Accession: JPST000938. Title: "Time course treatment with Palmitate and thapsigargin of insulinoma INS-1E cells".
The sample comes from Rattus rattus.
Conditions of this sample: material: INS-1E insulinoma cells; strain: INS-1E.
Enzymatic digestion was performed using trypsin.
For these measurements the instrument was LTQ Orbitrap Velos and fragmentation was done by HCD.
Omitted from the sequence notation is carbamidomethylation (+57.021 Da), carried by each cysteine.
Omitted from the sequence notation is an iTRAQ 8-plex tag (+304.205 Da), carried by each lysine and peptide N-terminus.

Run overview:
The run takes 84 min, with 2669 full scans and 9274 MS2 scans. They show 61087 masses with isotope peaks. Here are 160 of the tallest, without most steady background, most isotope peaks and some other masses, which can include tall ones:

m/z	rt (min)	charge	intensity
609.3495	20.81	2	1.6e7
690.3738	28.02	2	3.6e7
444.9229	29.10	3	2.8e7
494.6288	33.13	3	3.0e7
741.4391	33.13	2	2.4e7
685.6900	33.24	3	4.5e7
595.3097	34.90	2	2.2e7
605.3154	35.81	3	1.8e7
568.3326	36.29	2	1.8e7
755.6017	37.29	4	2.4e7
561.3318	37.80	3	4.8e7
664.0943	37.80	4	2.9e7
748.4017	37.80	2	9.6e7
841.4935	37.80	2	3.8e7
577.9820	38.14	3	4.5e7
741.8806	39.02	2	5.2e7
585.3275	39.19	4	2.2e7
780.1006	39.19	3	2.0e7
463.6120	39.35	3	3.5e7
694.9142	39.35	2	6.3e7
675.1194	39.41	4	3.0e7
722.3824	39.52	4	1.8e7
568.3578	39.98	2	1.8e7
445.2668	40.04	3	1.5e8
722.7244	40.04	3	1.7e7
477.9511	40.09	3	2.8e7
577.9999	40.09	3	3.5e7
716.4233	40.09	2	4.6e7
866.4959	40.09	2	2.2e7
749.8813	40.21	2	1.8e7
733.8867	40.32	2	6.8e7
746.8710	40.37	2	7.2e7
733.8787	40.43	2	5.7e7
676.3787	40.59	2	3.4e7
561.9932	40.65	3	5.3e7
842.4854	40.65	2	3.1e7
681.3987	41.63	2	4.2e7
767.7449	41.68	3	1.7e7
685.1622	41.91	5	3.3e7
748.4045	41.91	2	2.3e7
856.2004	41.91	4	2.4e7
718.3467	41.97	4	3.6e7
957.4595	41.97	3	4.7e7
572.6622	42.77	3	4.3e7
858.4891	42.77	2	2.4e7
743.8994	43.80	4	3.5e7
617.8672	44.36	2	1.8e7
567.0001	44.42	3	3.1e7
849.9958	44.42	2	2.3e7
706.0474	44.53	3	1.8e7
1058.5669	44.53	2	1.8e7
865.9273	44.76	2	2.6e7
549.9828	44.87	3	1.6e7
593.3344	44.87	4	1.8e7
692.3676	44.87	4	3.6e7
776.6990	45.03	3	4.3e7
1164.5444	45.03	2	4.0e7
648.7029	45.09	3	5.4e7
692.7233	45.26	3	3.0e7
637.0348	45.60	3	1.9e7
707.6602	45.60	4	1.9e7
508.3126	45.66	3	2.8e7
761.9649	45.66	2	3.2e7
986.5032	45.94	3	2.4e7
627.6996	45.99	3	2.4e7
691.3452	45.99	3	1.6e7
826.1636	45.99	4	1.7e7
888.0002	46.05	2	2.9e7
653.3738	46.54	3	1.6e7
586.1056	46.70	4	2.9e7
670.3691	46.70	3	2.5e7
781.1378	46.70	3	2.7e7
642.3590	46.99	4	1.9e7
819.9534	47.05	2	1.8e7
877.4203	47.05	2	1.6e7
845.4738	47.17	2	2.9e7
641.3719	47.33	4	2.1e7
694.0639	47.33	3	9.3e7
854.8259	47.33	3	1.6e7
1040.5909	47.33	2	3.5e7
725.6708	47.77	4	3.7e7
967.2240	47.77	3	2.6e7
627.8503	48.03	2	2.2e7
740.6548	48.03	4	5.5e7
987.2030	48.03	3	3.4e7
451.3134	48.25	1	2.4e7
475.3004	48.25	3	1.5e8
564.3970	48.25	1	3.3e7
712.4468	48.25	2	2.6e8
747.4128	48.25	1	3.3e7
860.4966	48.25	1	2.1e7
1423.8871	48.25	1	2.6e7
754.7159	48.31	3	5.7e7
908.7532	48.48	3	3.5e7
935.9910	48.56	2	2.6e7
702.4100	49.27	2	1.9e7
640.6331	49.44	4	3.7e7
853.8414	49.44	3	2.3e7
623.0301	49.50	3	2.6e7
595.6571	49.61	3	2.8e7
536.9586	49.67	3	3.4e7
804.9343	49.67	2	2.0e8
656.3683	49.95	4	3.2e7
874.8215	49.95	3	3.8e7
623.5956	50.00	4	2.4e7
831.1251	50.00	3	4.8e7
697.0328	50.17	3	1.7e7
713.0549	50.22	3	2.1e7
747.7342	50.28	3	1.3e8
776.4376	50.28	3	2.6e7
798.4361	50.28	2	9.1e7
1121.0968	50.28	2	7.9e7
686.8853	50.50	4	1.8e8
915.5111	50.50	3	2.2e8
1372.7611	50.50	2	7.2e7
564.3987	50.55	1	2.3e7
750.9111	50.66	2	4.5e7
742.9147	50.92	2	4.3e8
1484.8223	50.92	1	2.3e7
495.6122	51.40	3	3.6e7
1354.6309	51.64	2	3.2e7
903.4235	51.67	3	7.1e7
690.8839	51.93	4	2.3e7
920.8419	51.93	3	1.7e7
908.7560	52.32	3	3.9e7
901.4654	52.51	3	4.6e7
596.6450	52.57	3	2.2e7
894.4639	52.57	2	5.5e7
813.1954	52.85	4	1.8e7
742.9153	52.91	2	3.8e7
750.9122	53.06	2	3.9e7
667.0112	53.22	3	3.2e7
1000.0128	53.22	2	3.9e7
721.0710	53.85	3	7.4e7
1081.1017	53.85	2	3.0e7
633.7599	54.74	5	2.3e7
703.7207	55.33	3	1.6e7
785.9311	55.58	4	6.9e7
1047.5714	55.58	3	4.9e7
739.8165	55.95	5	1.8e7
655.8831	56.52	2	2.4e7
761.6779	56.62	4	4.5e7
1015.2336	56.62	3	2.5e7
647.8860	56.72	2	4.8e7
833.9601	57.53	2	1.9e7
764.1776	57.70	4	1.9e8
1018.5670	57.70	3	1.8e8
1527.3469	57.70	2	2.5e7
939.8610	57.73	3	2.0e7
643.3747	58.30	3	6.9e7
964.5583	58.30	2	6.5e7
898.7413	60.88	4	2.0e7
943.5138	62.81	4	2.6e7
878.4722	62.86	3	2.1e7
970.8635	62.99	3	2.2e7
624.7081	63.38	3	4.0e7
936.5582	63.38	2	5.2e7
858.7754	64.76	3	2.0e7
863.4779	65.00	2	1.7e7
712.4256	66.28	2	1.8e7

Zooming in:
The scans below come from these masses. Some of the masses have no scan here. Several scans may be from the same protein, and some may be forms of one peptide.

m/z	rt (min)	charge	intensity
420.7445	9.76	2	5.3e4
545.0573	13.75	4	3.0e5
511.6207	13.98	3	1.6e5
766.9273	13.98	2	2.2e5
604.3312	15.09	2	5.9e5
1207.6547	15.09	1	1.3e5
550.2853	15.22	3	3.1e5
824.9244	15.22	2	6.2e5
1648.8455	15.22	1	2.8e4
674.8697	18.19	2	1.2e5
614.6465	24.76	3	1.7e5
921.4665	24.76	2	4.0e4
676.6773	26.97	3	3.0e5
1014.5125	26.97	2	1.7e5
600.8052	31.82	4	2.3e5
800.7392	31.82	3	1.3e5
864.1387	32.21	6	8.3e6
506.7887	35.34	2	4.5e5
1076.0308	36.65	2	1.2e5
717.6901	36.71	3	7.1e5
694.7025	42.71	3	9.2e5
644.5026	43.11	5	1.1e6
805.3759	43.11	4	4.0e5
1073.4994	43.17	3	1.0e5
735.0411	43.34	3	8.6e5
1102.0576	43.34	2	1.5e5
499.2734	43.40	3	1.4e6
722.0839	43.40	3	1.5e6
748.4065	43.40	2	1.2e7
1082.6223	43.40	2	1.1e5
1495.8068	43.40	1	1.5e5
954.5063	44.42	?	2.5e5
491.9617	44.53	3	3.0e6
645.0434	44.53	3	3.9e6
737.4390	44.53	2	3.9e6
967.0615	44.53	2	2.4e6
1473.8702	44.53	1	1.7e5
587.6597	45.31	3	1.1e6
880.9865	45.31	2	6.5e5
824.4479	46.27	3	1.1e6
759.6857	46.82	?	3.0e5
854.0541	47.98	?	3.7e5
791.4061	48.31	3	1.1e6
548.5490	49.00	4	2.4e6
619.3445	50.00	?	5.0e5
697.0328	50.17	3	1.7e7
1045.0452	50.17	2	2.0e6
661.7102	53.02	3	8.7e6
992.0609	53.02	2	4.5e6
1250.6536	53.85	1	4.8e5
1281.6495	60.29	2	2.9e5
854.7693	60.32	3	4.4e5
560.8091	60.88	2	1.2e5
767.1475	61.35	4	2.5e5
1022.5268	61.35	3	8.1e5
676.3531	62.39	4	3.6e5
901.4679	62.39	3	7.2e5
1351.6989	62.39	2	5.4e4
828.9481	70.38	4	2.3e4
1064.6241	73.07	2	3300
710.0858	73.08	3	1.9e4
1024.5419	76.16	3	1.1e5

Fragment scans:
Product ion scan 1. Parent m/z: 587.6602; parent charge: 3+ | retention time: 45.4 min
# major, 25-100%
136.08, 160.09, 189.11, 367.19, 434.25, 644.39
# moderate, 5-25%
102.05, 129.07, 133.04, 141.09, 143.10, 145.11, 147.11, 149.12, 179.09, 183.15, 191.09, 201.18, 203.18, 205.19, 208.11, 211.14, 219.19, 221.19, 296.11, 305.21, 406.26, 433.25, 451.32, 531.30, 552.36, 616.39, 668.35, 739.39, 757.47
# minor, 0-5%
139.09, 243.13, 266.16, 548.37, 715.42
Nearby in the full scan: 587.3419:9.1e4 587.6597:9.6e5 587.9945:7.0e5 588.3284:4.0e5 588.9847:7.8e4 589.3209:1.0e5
First choice: EPLLECYTK
Estimated probability: 99%
From: tRNA (adenine(58)-N(1))-methyltransferase non-catalytic subunit TRM6 (Trmt6, A6HQH3, Rattus norvegicus)
Annotation: Imm-E = 102.05; Imm-C(cam) = 133.04; Imm-Y = 136.08; cleaved tag = 305.21; a(1) = 406.26; b(1) = 434.25; y(1) = 451.32; b(2) = 531.30; y(2) = 552.36; a(3) = 616.39; b(3) = 644.39; y(3) = 715.42; b(4) = 757.47

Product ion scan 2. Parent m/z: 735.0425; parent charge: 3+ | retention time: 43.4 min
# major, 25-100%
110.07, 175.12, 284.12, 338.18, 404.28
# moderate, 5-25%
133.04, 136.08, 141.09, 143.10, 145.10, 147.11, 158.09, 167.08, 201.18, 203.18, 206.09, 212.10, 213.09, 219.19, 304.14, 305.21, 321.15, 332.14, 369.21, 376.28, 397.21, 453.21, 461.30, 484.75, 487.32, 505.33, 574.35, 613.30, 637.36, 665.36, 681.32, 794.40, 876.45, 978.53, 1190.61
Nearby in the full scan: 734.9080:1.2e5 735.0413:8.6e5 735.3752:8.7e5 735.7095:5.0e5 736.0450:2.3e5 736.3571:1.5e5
First choice: VTCPNHPDAILVEDYR
Estimated probability: 99%
From: Transcription initiation factor IIB (Gtf2b, P62916, Rattus norvegicus)
Annotation: Imm-H = 110.07; Imm-C(cam) = 133.04; Imm-Y = 136.08; y(1)-NH3 = 158.09; y(1) = 175.12; int. PN = 212.10; int. PD = 213.09; int. PDA = 284.12; cleaved tag = 305.21; y(2)-NH3 = 321.15; y(2) = 338.18; a(1) = 376.28; int. PDAI = 397.21; b(1) = 404.28; y(3) = 453.21; b(2)-H2O = 487.32; b(2) = 505.33; b(8)++ = 613.30; a(3) = 637.36; b(3) = 665.36; y(5) = 681.32; y(6) = 794.40; b(5) = 876.45; y(8) = 978.53; y(10) = 1190.61

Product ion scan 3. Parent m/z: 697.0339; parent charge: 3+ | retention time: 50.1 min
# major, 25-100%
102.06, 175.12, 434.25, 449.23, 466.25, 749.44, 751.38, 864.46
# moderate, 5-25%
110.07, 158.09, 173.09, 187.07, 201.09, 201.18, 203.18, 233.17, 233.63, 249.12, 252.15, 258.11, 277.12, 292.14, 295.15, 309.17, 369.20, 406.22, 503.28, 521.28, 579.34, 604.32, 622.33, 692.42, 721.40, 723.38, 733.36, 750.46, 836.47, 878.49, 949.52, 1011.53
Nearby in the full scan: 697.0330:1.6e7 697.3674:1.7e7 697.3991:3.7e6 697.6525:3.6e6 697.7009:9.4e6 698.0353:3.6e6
First choice: ESTELFEAEGILPGHR
Estimated probability: 99%
From: NADH:ubiquinone oxidoreductase subunit V3 (Ndufv3, G3V644, Rattus norvegicus)
Annotation: Imm-E = 102.06; Imm-H = 110.07; y(1)-NH3 = 158.09; int. EA-CO = 173.09; y(1) = 175.12; int. EG = 187.07; int. EA = 201.09; y(4)++ = 233.63; int. FE-CO = 249.12; int. AEG = 258.11; int. FE = 277.12; int. PGH = 292.14; y(2)-NH3 = 295.15; y(3) = 369.20; b(1) = 434.25; y(4)-NH3 = 449.23; y(4) = 466.25; b(2)-H2O = 503.28; b(2) = 521.28; y(5) = 579.34; b(3)-H2O = 604.32; b(3) = 622.33; y(6) = 692.42; a(4) = 723.38; b(4)-H2O = 733.36; y(7) = 749.44; y(7) isotope = 750.46; b(4) = 751.38; a(5) = 836.47; b(5) = 864.46; y(8) = 878.49; y(9) = 949.52; b(6) = 1011.53

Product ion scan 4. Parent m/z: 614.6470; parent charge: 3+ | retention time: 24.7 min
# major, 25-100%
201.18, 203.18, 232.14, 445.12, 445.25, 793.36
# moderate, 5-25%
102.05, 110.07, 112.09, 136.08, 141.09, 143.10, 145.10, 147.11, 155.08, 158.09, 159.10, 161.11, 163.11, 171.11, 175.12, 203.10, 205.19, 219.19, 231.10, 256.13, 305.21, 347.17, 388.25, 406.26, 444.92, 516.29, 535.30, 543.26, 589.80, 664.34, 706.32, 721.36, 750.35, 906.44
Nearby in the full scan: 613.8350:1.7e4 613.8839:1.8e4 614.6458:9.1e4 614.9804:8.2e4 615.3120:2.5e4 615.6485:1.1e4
First choice: TEEGPTLSYGRDGR
Estimated probability: 99%
From: Matrin-3 (Matr3, P43244, Rattus norvegicus)
Annotation: Imm-E = 102.05; Imm-R-NH3 = 112.09; Imm-Y = 136.08; int. GP = 155.08; y(1)-NH3 = 158.09; y(1) = 175.12; y(2) = 232.14; int. GPT = 256.13; cleaved tag = 305.21; y(3) = 347.17; b(1) = 406.26; b(2) = 535.30; y(5)-NH3 = 543.26; y(11)++ = 589.80; b(3) = 664.34; y(6)-NH3 = 706.32; b(4) = 721.36; y(7)-NH3 = 793.36; y(8)-NH3 = 906.44

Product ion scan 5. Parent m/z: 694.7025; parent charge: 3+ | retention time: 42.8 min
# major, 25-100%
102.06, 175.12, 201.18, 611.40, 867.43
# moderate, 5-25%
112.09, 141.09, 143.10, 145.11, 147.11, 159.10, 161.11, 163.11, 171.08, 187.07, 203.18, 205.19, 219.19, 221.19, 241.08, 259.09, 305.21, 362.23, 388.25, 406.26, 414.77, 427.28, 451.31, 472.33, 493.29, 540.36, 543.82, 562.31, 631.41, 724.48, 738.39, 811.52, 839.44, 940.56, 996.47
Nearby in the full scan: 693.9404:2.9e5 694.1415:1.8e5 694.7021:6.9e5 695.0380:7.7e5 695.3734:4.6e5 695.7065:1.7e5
First choice: TSSTGEEEESLAILRR
Estimated probability: 90%
From: Guanine nucleotide exchange factor DBS (Mcf2l, Q63406, Rattus norvegicus)
Annotation: Imm-E = 102.06; Imm-R-NH3 = 112.09; y(1) = 175.12; int. GE = 187.07; int. EE-H2O = 241.08; int. EE = 259.09; cleaved tag = 305.21; b(1) = 406.26; y(7)++ = 414.77; y(3)-NH3 = 427.28; b(2) = 493.29; y(4)-NH3 = 540.36; y(9)++ = 543.82; b(3)-H2O = 562.31; y(5)-NH3 = 611.40; y(6)-NH3 = 724.48; b(5) = 738.39; y(7)-NH3 = 811.52; a(6) = 839.44; b(6) = 867.43; y(8)-NH3 = 940.56; b(7) = 996.47

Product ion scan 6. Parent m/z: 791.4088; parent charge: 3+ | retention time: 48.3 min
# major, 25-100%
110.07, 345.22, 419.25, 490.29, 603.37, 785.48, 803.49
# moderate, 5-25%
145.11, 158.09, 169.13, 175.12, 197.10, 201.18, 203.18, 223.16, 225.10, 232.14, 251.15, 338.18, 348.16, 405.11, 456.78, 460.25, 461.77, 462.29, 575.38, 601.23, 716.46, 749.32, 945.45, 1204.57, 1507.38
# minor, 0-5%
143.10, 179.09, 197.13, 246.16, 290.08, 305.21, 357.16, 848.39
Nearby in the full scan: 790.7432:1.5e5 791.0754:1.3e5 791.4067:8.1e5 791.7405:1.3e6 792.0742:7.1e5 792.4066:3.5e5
First choice: NALISHLDGTTPVCEDIGR
Estimated probability: 99%
From: Cytochrome b-c1 complex subunit 1, mitochondrial (Uqcrc1, Q68FY0, Rattus norvegicus)
Annotation: Imm-H = 110.07; y(1)-NH3 = 158.09; int. PV-CO = 169.13; y(1) = 175.12; int. SH-CO = 197.10; int. PV = 197.13; int. HL-CO = 223.16; int. SH = 225.10; y(2) = 232.14; int. HL = 251.15; int. CE = 290.08; cleaved tag = 305.21; int. ISH = 338.18; y(3) = 345.22; int. PVC = 357.16; int. CED = 405.11; b(1) = 419.25; y(4) = 460.25; b(6)-H2O++ = 461.77; a(2) = 462.29; b(2) = 490.29; a(3) = 575.38; int. PVCED = 601.23; b(3) = 603.37; b(4) = 716.46; y(6) = 749.32; b(5)-H2O = 785.48; b(5) = 803.49; y(7) = 848.39; y(8) = 945.45; y(11) = 1204.57

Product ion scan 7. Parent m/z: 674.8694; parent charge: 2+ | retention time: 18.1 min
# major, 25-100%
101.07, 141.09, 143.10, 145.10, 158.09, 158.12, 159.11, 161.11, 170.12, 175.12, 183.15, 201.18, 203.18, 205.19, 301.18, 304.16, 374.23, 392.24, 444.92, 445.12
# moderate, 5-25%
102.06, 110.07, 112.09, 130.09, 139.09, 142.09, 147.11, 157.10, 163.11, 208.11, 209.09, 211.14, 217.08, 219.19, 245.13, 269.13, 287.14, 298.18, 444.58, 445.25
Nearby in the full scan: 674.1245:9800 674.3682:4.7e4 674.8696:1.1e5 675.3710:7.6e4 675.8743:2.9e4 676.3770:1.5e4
First choice: SVQPISEER
Estimated probability: 90%
From: Septin-9 (Septin9, Q9QZR6, Rattus norvegicus)
Annotation: Imm-Q = 101.07; Imm-E = 102.06; Imm-R-NH3 = 112.09; y(1)-NH3 = 158.09; y(1) = 175.12; y(2)-NH3 = 287.14; y(2) = 304.16; b(1) = 392.24

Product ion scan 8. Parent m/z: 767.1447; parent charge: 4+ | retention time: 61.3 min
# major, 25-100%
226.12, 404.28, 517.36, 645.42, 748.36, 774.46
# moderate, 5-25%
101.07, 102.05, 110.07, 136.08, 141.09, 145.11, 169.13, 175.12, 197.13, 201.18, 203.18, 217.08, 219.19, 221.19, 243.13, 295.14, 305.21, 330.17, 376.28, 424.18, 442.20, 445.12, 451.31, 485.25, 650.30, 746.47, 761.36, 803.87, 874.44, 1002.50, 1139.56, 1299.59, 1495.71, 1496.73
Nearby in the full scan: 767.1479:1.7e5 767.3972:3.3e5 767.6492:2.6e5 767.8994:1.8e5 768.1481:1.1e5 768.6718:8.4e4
First choice: VIQEPQSELLEPVCHQLFEFYR
Estimated probability: 99%
From: Hyccin PI4KA lipid kinase complex subunit 1 (Hycc1, A0A0G2K3C7, Rattus norvegicus)
Annotation: Imm-Q = 101.07; Imm-E = 102.05; Imm-H = 110.07; Imm-Y = 136.08; int. PV-CO = 169.13; y(1) = 175.12; int. PV = 197.13; int. SE = 217.08; int. PQ = 226.12; int. EL = 243.13; cleaved tag = 305.21; int. SEL = 330.17; a(1) = 376.28; b(1) = 404.28; int. FEF = 424.18; int. EPQS = 442.20; y(3) = 485.25; b(2) = 517.36; b(3) = 645.42; y(9)++ = 650.30; a(4) = 746.47; y(11)++ = 748.36; y(5) = 761.36; b(4) = 774.46; y(12)-H2O++ = 803.87; y(6) = 874.44; y(7) = 1002.50; y(8) = 1139.56; y(9) = 1299.59; y(11) = 1495.71; y(11) isotope = 1496.73

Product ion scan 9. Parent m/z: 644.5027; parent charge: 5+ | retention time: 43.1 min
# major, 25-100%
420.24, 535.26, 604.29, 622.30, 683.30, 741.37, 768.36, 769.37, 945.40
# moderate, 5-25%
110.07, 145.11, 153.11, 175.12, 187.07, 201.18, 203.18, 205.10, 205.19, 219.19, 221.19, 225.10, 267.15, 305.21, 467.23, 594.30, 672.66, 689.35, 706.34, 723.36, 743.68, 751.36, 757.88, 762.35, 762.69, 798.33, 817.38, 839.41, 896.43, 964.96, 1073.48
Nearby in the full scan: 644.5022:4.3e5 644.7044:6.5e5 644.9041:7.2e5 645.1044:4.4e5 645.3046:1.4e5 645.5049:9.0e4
First choice: DDSFFGETSHNYHKFDSEYER
Estimated probability: 99%
From: Matrin-3 (Matr3, P43244, Rattus norvegicus)
Annotation: Imm-H = 110.07; y(1) = 175.12; int. GE = 187.07; int. FG = 205.10; int. SH = 225.10; cleaved tag = 305.21; b(1) = 420.24; y(3) = 467.23; b(2) = 535.26; a(3) = 594.30; b(3)-H2O = 604.29; b(3) = 622.30; y(13)+++ = 672.66; y(5) = 683.30; y(8)++ = 689.35; y(14)+++ = 706.34; a(4) = 741.37; b(4)-H2O = 751.36; y(9)++ = 757.88; y(16)+++ = 768.36; b(4) = 769.37; y(6) = 798.33; y(17)+++ = 817.38; y(10)++ = 839.41; y(11)++ = 896.43; y(7) = 945.40; y(12)++ = 964.96

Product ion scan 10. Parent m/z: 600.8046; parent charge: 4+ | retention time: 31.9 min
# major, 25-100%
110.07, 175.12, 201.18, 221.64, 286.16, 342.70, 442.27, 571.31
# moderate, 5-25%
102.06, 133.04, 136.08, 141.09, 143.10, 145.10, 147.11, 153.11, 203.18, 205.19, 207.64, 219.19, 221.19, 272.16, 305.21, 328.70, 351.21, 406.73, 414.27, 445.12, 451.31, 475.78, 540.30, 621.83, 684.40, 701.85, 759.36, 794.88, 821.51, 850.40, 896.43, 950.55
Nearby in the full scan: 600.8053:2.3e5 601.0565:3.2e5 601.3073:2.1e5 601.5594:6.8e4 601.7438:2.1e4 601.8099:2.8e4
First choice: HELQAN[+0.9840]CYEEVKDR
Estimated probability: 98%
From: Cofilin-1 (Cfl1, P45592, Rattus norvegicus)
Annotation: Imm-E = 102.06; Imm-H = 110.07; Imm-C(cam) = 133.04; Imm-Y = 136.08; y(1) = 175.12; b(1)++ = 221.64; b(2)++ = 286.16; cleaved tag = 305.21; b(3)++ = 342.70; b(4)++ = 406.73; a(1) = 414.27; b(1) = 442.27; y(5)++ = 475.78; y(6)++ = 540.30; b(2) = 571.31; y(7)++ = 621.83; b(3) = 684.40; y(8)++ = 701.85; y(9)++ = 759.36; y(10)++ = 794.88; y(4) = 821.51; y(11)-NH3++ = 850.40; y(5) = 950.55

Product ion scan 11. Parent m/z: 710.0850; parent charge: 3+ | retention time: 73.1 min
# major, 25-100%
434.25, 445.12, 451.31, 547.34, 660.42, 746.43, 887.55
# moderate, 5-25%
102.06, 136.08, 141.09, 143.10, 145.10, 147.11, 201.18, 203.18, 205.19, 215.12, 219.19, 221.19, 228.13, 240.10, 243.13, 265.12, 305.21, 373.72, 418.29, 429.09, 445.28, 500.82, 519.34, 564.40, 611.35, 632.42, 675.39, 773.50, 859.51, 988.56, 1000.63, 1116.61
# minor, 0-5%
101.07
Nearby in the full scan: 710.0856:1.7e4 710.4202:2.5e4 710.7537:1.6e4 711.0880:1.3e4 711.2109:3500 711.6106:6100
First choice: LEQALEQFSTLLK
Estimated probability: 99%
From: Spectrin repeat containing nuclear envelope protein 1 (Syne1, A0ABK0LBQ4, Rattus norvegicus)
Annotation: Imm-Q = 101.07; Imm-E = 102.06; cleaved tag = 305.21; b(1) = 418.29; y(1) = 451.31; a(2) = 519.34; b(2) = 547.34; y(2) = 564.40; b(3) = 675.39; b(4) = 746.43; b(5) = 859.51; b(6) = 988.56; b(7) = 1116.61

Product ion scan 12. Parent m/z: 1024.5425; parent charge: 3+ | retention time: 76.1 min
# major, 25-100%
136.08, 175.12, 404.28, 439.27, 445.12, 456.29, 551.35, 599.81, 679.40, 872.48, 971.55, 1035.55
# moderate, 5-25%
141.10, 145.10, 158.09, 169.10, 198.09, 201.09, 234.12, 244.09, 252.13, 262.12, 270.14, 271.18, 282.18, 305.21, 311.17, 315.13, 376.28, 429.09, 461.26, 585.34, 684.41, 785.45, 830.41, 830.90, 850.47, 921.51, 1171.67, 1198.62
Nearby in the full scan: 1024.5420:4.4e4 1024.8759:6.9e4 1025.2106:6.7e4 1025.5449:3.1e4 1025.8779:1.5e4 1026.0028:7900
First choice: VFQGNANYAENFIQSIVSTVEPALR
Estimated probability: 99%
From: Phosphoglucomutase-1 (Pgm1, P38652, Rattus norvegicus)
Annotation: Imm-Y = 136.08; int. PA-CO = 141.10; y(1)-NH3 = 158.09; int. PA = 169.10; y(1) = 175.12; int. AE = 201.09; int. NF-CO = 234.12; int. EN = 244.09; int. NF = 262.12; y(2)-NH3 = 271.18; int. PAL = 282.18; cleaved tag = 305.21; int. AEN = 315.13; a(1) = 376.28; b(1) = 404.28; y(4)-NH3 = 439.27; y(4) = 456.29; b(2) = 551.35; y(5) = 585.34; b(3) = 679.40; y(6) = 684.41; y(7) = 785.45; b(5) = 850.47; y(8) = 872.48; b(6) = 921.51; y(9) = 971.55; b(7) = 1035.55; y(11) = 1171.67; b(8) = 1198.62

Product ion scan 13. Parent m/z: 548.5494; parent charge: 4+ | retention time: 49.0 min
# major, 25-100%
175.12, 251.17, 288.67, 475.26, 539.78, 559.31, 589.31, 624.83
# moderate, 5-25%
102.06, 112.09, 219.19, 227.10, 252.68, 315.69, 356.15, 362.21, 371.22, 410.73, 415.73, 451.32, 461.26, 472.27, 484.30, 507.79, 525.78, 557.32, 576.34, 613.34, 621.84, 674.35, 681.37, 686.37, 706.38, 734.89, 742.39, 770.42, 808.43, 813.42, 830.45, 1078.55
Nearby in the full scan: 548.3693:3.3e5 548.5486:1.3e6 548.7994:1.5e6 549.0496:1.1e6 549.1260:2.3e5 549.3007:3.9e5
First choice: RDFPEEVAIAEELGRR
Estimated probability: 99%
From: Pro-glucagon (Gcg, P06883, Rattus norvegicus)
Annotation: Imm-E = 102.06; Imm-R-NH3 = 112.09; y(1) = 175.12; int. PE = 227.10; y(4)++ = 251.17; b(2)++ = 288.67; y(5)++ = 315.69; int. PEE = 356.15; b(3)++ = 362.21; y(3)-NH3 = 371.22; b(4)++ = 410.73; y(7)++ = 415.73; y(8)++ = 472.27; b(5)++ = 475.26; y(4)-NH3 = 484.30; y(9)++ = 507.79; b(6)++ = 539.78; y(10)++ = 557.32; b(2)-NH3 = 559.31; b(2) = 576.34; b(7)++ = 589.31; y(5)-NH3 = 613.34; y(11)++ = 621.84; b(8)++ = 624.83; b(9)++ = 681.37; y(12)++ = 686.37; b(3)-NH3 = 706.38; y(13)++ = 734.89; y(6)-NH3 = 742.39; y(14)++ = 808.43; y(7)-NH3 = 813.42; y(7) = 830.45; b(6) = 1078.55

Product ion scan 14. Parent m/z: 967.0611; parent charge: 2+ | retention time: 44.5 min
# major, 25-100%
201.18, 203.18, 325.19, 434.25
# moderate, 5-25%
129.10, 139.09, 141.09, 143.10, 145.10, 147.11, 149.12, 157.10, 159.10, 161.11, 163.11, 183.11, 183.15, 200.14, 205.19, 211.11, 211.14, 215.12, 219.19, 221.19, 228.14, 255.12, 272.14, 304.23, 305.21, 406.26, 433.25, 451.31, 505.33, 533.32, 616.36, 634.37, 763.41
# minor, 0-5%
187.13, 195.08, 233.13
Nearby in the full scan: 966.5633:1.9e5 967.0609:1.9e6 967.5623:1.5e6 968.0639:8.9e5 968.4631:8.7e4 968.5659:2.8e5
First choice: EVTEPLNLNPAK
Estimated probability: 90%
From: N-acylneuraminate cytidylyltransferase (Cmas, P69060, Rattus norvegicus)
Annotation: cleaved tag = 305.21; int. PLN = 325.19; a(1) = 406.26; b(1) = 434.25; y(1) = 451.31; a(2) = 505.33; b(2) = 533.32; b(3)-H2O = 616.36; b(3) = 634.37; b(4) = 763.41

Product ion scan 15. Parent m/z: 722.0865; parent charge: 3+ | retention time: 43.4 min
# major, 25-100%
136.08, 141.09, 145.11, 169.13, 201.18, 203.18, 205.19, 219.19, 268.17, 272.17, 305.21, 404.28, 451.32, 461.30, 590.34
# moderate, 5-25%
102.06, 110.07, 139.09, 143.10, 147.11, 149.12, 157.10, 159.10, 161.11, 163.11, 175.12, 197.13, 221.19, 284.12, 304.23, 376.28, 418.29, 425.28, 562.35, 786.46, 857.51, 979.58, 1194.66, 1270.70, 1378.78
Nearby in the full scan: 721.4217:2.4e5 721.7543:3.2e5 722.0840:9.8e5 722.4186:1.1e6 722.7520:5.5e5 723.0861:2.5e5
First choice: VGEPVALSEEERLK
Estimated probability: 99%
From: Splicing factor 3b, subunit 2 (Predicted), isoform CRA_a (Sf3b2, A6HZ38, Rattus norvegicus)
Annotation: Imm-E = 102.06; int. PVA = 268.17; int. GEP = 284.12; cleaved tag = 305.21; a(1) = 376.28; b(1) = 404.28; y(4)++ = 425.28; y(1) = 451.32; b(2) = 461.30; a(3) = 562.35; b(3) = 590.34; b(5) = 786.46; b(6) = 857.51; y(7) = 1194.66; y(9) = 1378.78

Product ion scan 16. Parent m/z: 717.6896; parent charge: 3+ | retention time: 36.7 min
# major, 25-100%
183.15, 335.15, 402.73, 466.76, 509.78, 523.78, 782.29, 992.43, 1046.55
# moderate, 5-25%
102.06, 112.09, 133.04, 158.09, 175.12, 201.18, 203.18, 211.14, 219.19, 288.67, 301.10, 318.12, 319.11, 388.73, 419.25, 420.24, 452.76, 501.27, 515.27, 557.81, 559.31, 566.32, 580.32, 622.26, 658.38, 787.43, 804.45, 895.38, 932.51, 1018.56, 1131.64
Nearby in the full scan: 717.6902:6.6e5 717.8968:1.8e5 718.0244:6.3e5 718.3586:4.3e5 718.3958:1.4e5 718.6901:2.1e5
First choice: DRVEQNLPLCGTECR
Estimated probability: 99%
From: Protein AAR2 homolog (Aar2, A0A0G2K0P7, Rattus norvegicus)
Annotation: Imm-E = 102.06; Imm-R-NH3 = 112.09; Imm-C(cam) = 133.04; y(1)-NH3 = 158.09; y(1) = 175.12; int. LP-CO = 183.15; int. LP = 211.14; b(2)++ = 288.67; int. CGT-H2O = 301.10; y(2)-NH3 = 318.12; int. CGT = 319.11; y(2) = 335.15; b(4)++ = 402.73; b(1) = 420.24; b(5)++ = 466.76; b(6)-NH3++ = 515.27; b(6)++ = 523.78; b(2)-NH3 = 559.31; b(7)++ = 580.32; y(5) = 622.26; b(3)-NH3 = 658.38; y(6) = 782.29; b(4)-NH3 = 787.43; b(4) = 804.45; y(7) = 895.38; b(5) = 932.51; y(8) = 992.43; a(6) = 1018.56; b(6) = 1046.55

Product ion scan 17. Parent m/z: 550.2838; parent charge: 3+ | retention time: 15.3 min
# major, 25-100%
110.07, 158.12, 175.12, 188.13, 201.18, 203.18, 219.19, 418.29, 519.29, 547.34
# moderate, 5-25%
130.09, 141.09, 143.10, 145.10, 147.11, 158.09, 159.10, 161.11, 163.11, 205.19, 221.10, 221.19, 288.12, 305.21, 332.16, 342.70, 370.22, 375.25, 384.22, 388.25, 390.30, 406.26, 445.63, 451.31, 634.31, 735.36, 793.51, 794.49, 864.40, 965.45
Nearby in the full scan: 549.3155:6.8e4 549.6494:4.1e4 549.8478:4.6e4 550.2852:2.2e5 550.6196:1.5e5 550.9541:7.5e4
First choice: IEHTETDAVSSR
Estimated probability: 99%
From: Transmembrane protein 63B (Tmem63b, A0ABK0LLA6, Rattus norvegicus)
Annotation: Imm-H = 110.07; y(1)-NH3 = 158.09; y(1) = 175.12; int. TDA = 288.12; cleaved tag = 305.21; y(3)-NH3 = 332.16; b(3)++ = 342.70; b(4)-H2O++ = 384.22; a(1) = 390.30; b(1) = 418.29; y(5) = 519.29; b(2) = 547.34; y(6) = 634.31; y(7) = 735.36; y(8) = 864.40; y(9) = 965.45

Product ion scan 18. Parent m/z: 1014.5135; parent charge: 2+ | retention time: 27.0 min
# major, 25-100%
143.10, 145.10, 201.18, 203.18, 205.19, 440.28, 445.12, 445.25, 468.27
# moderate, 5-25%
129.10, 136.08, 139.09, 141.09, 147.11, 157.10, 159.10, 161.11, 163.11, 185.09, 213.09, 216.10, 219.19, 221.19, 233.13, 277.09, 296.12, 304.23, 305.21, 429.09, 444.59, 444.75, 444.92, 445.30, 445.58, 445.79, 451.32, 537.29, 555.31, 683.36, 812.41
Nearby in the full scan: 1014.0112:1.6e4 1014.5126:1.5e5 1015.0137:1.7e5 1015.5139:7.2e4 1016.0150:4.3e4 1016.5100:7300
First choice: YSQETM[+15.9949]EM[+15.9949]AVAK
Estimated probability: 90%
From: von Willebrand factor A domain-containing protein 5A (Vwa5al1, D4A1U8, Rattus norvegicus)
Annotation: Imm-Y = 136.08; cleaved tag = 305.21; a(1) = 440.28; y(1) = 451.32; b(1) = 468.27; b(2)-H2O = 537.29; b(2) = 555.31; b(3) = 683.36; b(4) = 812.41

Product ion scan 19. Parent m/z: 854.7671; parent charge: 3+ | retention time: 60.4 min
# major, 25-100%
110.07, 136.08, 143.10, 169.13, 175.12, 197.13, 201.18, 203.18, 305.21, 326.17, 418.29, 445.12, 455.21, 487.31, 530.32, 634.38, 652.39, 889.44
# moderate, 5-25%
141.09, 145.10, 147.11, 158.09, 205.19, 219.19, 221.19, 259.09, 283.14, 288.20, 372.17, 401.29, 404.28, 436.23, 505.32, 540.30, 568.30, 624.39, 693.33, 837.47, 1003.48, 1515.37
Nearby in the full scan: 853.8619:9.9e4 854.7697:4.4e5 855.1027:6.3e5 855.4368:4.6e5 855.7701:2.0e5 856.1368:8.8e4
First choice: ISFPSANEVFYNPVQEFNR
Estimated probability: 99%
From: tRNA (guanine(26)-N(2))-dimethyltransferase (Trmt1, A0A140UHW6, Rattus norvegicus)
Annotation: Imm-Y = 136.08; y(1)-NH3 = 158.09; y(1) = 175.12; cleaved tag = 305.21; b(1) = 418.29; y(3) = 436.23; b(2)-H2O = 487.31; b(2) = 505.32; a(3) = 624.39; b(3)-H2O = 634.38; b(3) = 652.39; y(5) = 693.33; y(7) = 889.44; y(8) = 1003.48

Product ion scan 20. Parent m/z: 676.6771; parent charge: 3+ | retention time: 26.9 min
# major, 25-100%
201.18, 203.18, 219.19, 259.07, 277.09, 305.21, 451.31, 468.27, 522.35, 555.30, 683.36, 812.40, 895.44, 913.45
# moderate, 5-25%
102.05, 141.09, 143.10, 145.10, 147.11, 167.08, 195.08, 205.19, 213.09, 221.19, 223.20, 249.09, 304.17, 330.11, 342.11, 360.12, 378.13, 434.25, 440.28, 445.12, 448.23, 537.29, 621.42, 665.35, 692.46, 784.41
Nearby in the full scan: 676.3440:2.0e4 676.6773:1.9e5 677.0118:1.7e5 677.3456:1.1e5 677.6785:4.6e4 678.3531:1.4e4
The same neutral mass as scan 18, at another charge and at about the same time. Recurring here: that scan's b(1), b(2), b(3), b(4) and y(1).
First choice: YSQETM[+15.9949]EM[+15.9949]AVAK
Estimated probability: 99%
From: von Willebrand factor A domain-containing protein 5A (Vwa5al1, D4A1U8, Rattus norvegicus)
Annotation: Imm-E = 102.05; int. TM[+15.9949] = 249.09; int. M[+15.9949]E-H2O = 259.07; int. M[+15.9949]E = 277.09; cleaved tag = 305.21; int. ETM[+15.9949]-H2O = 360.12; int. ETM[+15.9949] = 378.13; a(1) = 440.28; y(1) = 451.31; b(1) = 468.27; y(2) = 522.35; b(2)-H2O = 537.29; b(2) = 555.30; y(3) = 621.42; b(3)-H2O = 665.35; b(3) = 683.36; y(4) = 692.46; a(4) = 784.41; b(4) = 812.40; b(5)-H2O = 895.44; b(5) = 913.45

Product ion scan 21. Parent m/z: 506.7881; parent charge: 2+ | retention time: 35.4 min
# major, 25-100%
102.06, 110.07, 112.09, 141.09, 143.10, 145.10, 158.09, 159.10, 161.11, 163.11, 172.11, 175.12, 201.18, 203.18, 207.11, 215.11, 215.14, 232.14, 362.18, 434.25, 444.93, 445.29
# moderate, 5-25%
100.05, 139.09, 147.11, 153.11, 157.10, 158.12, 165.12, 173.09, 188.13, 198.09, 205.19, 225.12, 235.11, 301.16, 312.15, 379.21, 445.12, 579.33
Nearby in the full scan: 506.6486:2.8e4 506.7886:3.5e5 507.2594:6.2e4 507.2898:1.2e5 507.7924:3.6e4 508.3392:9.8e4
First choice: no reliable match

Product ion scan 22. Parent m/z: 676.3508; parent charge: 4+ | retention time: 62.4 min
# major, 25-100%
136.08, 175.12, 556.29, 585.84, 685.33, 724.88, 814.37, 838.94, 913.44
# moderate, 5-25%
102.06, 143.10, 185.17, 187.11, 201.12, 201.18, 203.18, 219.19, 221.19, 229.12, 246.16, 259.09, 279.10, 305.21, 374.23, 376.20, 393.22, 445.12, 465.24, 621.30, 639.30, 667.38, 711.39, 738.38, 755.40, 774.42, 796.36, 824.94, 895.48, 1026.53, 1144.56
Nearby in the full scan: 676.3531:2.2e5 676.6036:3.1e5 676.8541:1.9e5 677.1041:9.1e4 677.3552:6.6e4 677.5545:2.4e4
First choice: CSSVKYDVEIVEEYFAR
Estimated probability: 99%
From: E3 ubiquitin-protein ligase UBR4 (Ubr4, Q2TL32, Rattus norvegicus)
Annotation: Imm-E = 102.06; Imm-Y = 136.08; y(1) = 175.12; int. SV = 187.11; int. VE-CO = 201.12; int. VE = 229.12; y(2) = 246.16; int. EE = 259.09; int. YD = 279.10; cleaved tag = 305.21; y(3)-NH3 = 376.20; y(3) = 393.22; b(1) = 465.24; y(4) = 556.29; b(5)++ = 585.84; b(3)-H2O = 621.30; b(3) = 639.30; y(5) = 685.33; int. KYD = 711.39; b(7)++ = 724.88; b(4) = 738.38; b(8)++ = 774.42; y(6)-H2O = 796.36; y(6) = 814.37; b(9)++ = 838.94; b(10)++ = 895.48; y(7) = 913.44; y(8) = 1026.53

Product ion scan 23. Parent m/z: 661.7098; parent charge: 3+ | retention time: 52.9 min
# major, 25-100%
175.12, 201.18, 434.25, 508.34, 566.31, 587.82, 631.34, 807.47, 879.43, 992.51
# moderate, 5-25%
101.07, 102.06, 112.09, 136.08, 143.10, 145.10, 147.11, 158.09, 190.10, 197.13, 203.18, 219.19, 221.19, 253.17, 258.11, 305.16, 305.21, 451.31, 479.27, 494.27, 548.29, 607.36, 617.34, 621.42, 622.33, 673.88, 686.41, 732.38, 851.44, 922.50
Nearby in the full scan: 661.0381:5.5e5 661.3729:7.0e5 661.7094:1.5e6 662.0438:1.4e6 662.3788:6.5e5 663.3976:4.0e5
First choice: ELRVEQDSLLTAFR as its M+2 isotope
Estimated probability: 99%
From: Ataxin-10 (Atxn10, Q9ER24, Rattus norvegicus)
Annotation: Imm-Q = 101.07; Imm-E = 102.06; Imm-R-NH3 = 112.09; y(1)-NH3 = 158.09; y(1) = 175.12; y(2)-NH3 = 305.16; cleaved tag = 305.21; b(1) = 434.25; y(4) = 494.27; b(7)++ = 587.82; y(5) = 607.36; b(8)-H2O++ = 622.33; b(8)++ = 631.34; b(3)-NH3 = 686.41; y(7) = 807.47; y(8) = 922.50

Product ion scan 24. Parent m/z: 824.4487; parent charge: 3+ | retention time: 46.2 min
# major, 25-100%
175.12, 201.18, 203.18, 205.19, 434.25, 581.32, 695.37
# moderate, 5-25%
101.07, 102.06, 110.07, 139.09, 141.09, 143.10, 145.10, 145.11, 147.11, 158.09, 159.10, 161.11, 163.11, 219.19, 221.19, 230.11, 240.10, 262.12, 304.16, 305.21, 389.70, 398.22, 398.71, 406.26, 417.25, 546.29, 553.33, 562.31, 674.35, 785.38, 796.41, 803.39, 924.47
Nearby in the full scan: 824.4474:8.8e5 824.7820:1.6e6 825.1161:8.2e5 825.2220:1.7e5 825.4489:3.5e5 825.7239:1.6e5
First choice: EFNTQLAQKEQELER
Estimated probability: 99%
From: Golgin subfamily A member 4 (Golga4, Q5U4E6, Rattus norvegicus)
Annotation: Imm-Q = 101.07; Imm-E = 102.06; y(1)-NH3 = 158.09; y(1) = 175.12; int. TQ = 230.11; int. FN = 262.12; y(2) = 304.16; cleaved tag = 305.21; a(1) = 406.26; y(3) = 417.25; b(1) = 434.25; y(4) = 546.29; a(2) = 553.33; b(2) = 581.32; y(5) = 674.35; b(3) = 695.37; y(6)-H2O = 785.38; b(4) = 796.41; y(6) = 803.39; b(5) = 924.47

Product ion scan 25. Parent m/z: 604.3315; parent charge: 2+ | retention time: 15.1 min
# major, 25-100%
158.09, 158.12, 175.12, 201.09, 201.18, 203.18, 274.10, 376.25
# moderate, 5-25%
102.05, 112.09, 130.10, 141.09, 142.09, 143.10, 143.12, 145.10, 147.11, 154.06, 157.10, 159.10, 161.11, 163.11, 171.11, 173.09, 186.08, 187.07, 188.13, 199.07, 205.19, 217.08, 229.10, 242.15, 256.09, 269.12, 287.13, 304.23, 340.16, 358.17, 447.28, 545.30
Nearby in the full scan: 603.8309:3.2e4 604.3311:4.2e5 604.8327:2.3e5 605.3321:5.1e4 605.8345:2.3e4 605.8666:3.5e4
First choice: AASEGLAER
Estimated probability: 99%
From: tRNA (guanine(26)-N(2))-dimethyltransferase (Trmt1, A0A140UHW6, Rattus norvegicus)
Annotation: Imm-E = 102.05; Imm-R-NH3 = 112.09; y(1)-NH3 = 158.09; y(1) = 175.12; int. GLA = 242.15; int. SEG-H2O = 256.09; int. SEG = 274.10; y(2)-NH3 = 287.13; y(3)-NH3 = 358.17; b(1) = 376.25; b(2) = 447.28; y(5) = 545.30

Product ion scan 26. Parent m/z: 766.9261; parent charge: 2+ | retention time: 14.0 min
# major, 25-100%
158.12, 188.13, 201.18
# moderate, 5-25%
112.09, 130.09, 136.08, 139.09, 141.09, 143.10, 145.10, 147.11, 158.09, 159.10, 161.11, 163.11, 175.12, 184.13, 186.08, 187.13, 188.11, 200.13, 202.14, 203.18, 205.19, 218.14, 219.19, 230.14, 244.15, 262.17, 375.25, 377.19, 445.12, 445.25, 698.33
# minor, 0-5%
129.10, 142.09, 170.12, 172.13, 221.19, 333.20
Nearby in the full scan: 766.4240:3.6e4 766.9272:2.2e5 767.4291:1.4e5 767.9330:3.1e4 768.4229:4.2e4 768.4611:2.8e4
First choice: YDDEVKR
Estimated probability: 90%
From: NADH dehydrogenase [ubiquinone] iron-sulfur protein 3, mitochondrial (Ndufs3, D3ZG43, Rattus norvegicus)
Annotation: Imm-R-NH3 = 112.09; Imm-Y = 136.08; y(1)-NH3 = 158.09; y(1) = 175.12; b(3) = 698.33

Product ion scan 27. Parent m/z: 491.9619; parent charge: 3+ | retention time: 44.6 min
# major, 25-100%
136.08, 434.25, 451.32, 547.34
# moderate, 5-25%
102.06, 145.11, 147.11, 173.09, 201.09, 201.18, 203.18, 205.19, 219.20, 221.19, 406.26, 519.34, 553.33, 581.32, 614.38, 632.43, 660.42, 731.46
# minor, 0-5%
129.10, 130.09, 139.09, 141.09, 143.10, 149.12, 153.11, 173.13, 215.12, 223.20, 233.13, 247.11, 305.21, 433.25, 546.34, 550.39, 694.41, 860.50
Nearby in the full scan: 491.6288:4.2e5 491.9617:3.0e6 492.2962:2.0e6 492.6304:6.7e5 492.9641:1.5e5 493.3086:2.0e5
First choice: ELLAEYK
Estimated probability: 99%
From: Sulfite oxidase, mitochondrial (Suox, Q07116, Rattus norvegicus)
Annotation: Imm-E = 102.06; Imm-Y = 136.08; int. AE-CO = 173.09; int. AE = 201.09; cleaved tag = 305.21; a(1) = 406.26; b(1) = 434.25; y(1) = 451.32; a(2) = 519.34; b(2) = 547.34; y(2) = 614.38; a(3) = 632.43; b(3) = 660.42; b(4) = 731.46; b(5) = 860.50

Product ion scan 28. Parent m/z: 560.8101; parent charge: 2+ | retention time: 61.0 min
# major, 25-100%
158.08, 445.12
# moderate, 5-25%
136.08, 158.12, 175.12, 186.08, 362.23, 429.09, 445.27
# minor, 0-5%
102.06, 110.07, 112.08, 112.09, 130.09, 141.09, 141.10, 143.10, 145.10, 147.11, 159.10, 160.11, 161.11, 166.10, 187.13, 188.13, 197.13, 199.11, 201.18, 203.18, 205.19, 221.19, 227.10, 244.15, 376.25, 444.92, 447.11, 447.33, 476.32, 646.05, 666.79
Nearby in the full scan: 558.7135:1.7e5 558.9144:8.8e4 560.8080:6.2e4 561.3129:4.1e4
First choice: unknown

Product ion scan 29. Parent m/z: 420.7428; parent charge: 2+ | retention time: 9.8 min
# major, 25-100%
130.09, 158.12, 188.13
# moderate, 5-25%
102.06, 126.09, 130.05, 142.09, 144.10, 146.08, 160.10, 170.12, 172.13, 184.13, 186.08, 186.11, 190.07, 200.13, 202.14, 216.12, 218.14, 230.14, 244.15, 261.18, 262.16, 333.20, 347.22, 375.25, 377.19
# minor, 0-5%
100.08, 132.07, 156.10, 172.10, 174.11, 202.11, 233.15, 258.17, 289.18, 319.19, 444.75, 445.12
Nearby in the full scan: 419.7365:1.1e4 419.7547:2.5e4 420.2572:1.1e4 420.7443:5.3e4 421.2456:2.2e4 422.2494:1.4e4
First choice: unknown

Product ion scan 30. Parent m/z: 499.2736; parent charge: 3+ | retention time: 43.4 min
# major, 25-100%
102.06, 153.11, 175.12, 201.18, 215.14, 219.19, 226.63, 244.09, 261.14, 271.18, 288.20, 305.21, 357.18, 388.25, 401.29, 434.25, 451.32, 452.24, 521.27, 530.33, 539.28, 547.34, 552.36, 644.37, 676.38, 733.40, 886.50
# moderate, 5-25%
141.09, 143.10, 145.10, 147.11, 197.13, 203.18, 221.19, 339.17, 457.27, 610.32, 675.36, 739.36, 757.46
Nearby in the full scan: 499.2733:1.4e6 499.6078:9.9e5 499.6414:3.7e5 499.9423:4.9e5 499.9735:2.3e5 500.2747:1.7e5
First choice: M[+15.9949]SAEINEIIR
Estimated probability: 99%
From: Vinculin (Vcl, P85972, Rattus norvegicus)
Annotation: Imm-E = 102.06; y(1) = 175.12; y(2)-NH3 = 271.18; y(2) = 288.20; cleaved tag = 305.21; int. EIN-H2O = 339.17; int. EIN = 357.18; y(3) = 401.29; b(1) = 452.24; b(2)-H2O = 521.27; y(4) = 530.33; b(2) = 539.28; b(3) = 610.32; y(5) = 644.37; b(4)-CH4SO = 675.36; b(4) = 739.36; y(6) = 757.46; y(7) = 886.50

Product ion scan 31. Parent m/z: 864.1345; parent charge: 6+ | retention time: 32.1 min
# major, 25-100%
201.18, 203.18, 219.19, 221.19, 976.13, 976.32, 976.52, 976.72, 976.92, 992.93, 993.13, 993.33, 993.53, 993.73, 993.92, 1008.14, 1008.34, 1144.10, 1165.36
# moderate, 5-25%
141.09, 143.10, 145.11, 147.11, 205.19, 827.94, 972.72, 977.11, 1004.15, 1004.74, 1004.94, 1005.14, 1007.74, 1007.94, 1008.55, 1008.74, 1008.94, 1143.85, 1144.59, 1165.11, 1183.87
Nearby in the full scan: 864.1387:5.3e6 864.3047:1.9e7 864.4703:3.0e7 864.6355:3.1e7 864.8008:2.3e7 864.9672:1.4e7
First choice: unassigned

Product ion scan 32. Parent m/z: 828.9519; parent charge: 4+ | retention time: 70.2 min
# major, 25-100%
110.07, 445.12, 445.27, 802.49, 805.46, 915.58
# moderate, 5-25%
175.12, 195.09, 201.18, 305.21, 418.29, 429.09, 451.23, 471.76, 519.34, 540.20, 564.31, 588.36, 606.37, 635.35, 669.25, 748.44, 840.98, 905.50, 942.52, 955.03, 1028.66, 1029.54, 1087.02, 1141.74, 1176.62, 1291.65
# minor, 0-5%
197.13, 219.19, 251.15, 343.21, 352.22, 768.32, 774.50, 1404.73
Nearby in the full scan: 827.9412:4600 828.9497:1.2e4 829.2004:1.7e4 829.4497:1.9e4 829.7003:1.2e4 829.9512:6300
First choice: ITSPVLIIHGTEDEVIDFSHGLALFER
Estimated probability: 99%
From: Alpha/beta hydrolase domain-containing protein 17B (Abhd17b, Q6AY17, Rattus norvegicus)
Annotation: Imm-H = 110.07; y(1) = 175.12; int. HG = 195.09; int. PV = 197.13; int. IH = 251.15; cleaved tag = 305.21; b(1) = 418.29; y(3) = 451.23; y(8)++ = 471.76; b(2) = 519.34; y(4) = 564.31; b(3)-H2O = 588.36; b(3) = 606.37; y(5) = 635.35; y(6) = 748.44; a(5) = 774.50; b(5) = 802.49; y(7) = 805.46; b(13)++ = 840.98; b(14)++ = 905.50; b(6) = 915.58; y(8) = 942.52; b(15)++ = 955.03; b(7) = 1028.66; y(9) = 1029.54; b(8) = 1141.74; y(10) = 1176.62; y(11) = 1291.65; y(12) = 1404.73

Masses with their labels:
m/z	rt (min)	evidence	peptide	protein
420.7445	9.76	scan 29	unlabelled	-
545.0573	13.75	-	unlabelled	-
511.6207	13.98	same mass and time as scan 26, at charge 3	YDDEVKR	Ndufs3
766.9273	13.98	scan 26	YDDEVKR	Ndufs3
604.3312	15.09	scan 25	AASEGLAER	Trmt1
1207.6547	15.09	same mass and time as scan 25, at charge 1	AASEGLAER	Trmt1
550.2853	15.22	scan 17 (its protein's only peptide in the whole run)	IEHTETDAVSSR	Tmem63b (rests on one peptide)
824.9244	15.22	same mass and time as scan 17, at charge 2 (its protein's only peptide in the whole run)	IEHTETDAVSSR	Tmem63b (rests on one peptide)
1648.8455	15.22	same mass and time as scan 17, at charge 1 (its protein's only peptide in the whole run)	IEHTETDAVSSR	Tmem63b (rests on one peptide)
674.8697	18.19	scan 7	SVQPISEER	Septin9
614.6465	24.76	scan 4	TEEGPTLSYGRDGR	Matr3
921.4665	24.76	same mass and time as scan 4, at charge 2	TEEGPTLSYGRDGR	Matr3
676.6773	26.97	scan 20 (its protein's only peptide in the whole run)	YSQETM[+15.9949]EM[+15.9949]AVAK	Vwa5al1 (rests on one peptide)
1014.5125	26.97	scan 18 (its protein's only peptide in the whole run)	YSQETM[+15.9949]EM[+15.9949]AVAK	Vwa5al1 (rests on one peptide)
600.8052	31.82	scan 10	HELQAN[+0.9840]CYEEVKDR	Cfl1
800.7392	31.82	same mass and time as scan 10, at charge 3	HELQAN[+0.9840]CYEEVKDR	Cfl1
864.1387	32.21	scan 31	unlabelled	-
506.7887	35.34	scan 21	unlabelled	-
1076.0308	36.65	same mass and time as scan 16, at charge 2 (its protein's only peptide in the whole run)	DRVEQNLPLCGTECR	Aar2 (rests on one peptide)
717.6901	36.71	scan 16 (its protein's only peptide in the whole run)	DRVEQNLPLCGTECR	Aar2 (rests on one peptide)
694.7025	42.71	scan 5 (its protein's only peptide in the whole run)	TSSTGEEEESLAILRR	Mcf2l (rests on one peptide)
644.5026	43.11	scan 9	DDSFFGETSHNYHKFDSEYER	Matr3
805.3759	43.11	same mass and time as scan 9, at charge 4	DDSFFGETSHNYHKFDSEYER	Matr3
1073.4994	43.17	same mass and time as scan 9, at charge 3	DDSFFGETSHNYHKFDSEYER	Matr3
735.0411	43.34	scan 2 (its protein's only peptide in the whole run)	VTCPNHPDAILVEDYR	Gtf2b (rests on one peptide)
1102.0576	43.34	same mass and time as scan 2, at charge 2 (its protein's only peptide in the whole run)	VTCPNHPDAILVEDYR	Gtf2b (rests on one peptide)
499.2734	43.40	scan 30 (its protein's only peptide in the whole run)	M[+15.9949]SAEINEIIR	Vcl (rests on one peptide)
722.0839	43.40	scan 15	VGEPVALSEEERLK	Sf3b2
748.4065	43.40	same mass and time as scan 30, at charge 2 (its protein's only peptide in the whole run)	M[+15.9949]SAEINEIIR	Vcl (rests on one peptide)
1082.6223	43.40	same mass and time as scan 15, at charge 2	VGEPVALSEEERLK	Sf3b2
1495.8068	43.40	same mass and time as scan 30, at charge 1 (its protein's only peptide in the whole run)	M[+15.9949]SAEINEIIR	Vcl (rests on one peptide)
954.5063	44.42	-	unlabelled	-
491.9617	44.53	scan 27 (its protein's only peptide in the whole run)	ELLAEYK	Suox (rests on one peptide)
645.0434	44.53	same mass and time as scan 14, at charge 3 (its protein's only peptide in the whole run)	EVTEPLNLNPAK	Cmas (rests on one peptide)
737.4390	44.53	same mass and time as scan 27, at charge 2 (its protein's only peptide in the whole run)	ELLAEYK	Suox (rests on one peptide)
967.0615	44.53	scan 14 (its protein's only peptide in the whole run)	EVTEPLNLNPAK	Cmas (rests on one peptide)
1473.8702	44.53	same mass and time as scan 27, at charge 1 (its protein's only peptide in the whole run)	ELLAEYK	Suox (rests on one peptide)
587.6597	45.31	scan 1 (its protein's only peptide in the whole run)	EPLLECYTK	Trmt6 (rests on one peptide)
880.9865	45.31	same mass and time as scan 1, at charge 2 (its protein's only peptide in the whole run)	EPLLECYTK	Trmt6 (rests on one peptide)
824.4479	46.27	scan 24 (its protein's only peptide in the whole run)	EFNTQLAQKEQELER	Golga4 (rests on one peptide)
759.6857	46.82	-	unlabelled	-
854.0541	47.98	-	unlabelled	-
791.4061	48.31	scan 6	NALISHLDGTTPVCEDIGR	Uqcrc1
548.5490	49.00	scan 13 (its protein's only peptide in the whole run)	RDFPEEVAIAEELGRR	Gcg (rests on one peptide)
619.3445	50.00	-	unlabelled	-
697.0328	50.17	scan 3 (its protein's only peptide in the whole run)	ESTELFEAEGILPGHR	Ndufv3 (rests on one peptide)
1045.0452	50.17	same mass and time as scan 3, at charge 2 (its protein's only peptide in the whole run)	ESTELFEAEGILPGHR	Ndufv3 (rests on one peptide)
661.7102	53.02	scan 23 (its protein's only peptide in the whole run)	ELRVEQDSLLTAFR as its M+2 isotope	Atxn10 (rests on one peptide)
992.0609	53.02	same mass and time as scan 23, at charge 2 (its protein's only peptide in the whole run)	ELRVEQDSLLTAFR as its M+2 isotope	Atxn10 (rests on one peptide)
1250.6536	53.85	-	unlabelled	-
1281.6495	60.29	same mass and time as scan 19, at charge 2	ISFPSANEVFYNPVQEFNR	Trmt1
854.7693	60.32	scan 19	ISFPSANEVFYNPVQEFNR	Trmt1
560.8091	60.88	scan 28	unlabelled	-
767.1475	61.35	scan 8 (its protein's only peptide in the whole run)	VIQEPQSELLEPVCHQLFEFYR	Hycc1 (rests on one peptide)
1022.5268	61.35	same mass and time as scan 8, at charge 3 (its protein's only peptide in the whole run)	VIQEPQSELLEPVCHQLFEFYR	Hycc1 (rests on one peptide)
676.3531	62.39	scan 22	CSSVKYDVEIVEEYFAR	Ubr4
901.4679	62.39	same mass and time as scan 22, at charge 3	CSSVKYDVEIVEEYFAR	Ubr4
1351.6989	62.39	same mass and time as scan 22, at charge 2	CSSVKYDVEIVEEYFAR	Ubr4
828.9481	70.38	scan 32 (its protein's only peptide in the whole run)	ITSPVLIIHGTEDEVIDFSHGLALFER	Abhd17b (rests on one peptide)
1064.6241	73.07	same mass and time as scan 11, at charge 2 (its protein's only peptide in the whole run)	LEQALEQFSTLLK	Syne1 (rests on one peptide)
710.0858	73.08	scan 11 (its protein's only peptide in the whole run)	LEQALEQFSTLLK	Syne1 (rests on one peptide)
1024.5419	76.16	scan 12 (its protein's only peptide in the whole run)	VFQGNANYAENFIQSIVSTVEPALR	Pgm1 (rests on one peptide)

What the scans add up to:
- Scans 4 and 9: 2 peptides of Matrin-3 (Matr3, P43244, Rattus norvegicus). These scans cover residues 150-163 and 232-252 of its 845 residues.
- Scans 19 and 25: 2 peptides of tRNA (guanine(26)-N(2))-dimethyltransferase (Trmt1, A0A140UHW6, Rattus norvegicus). These scans cover residues 65-83 and 570-578 of its 663 residues.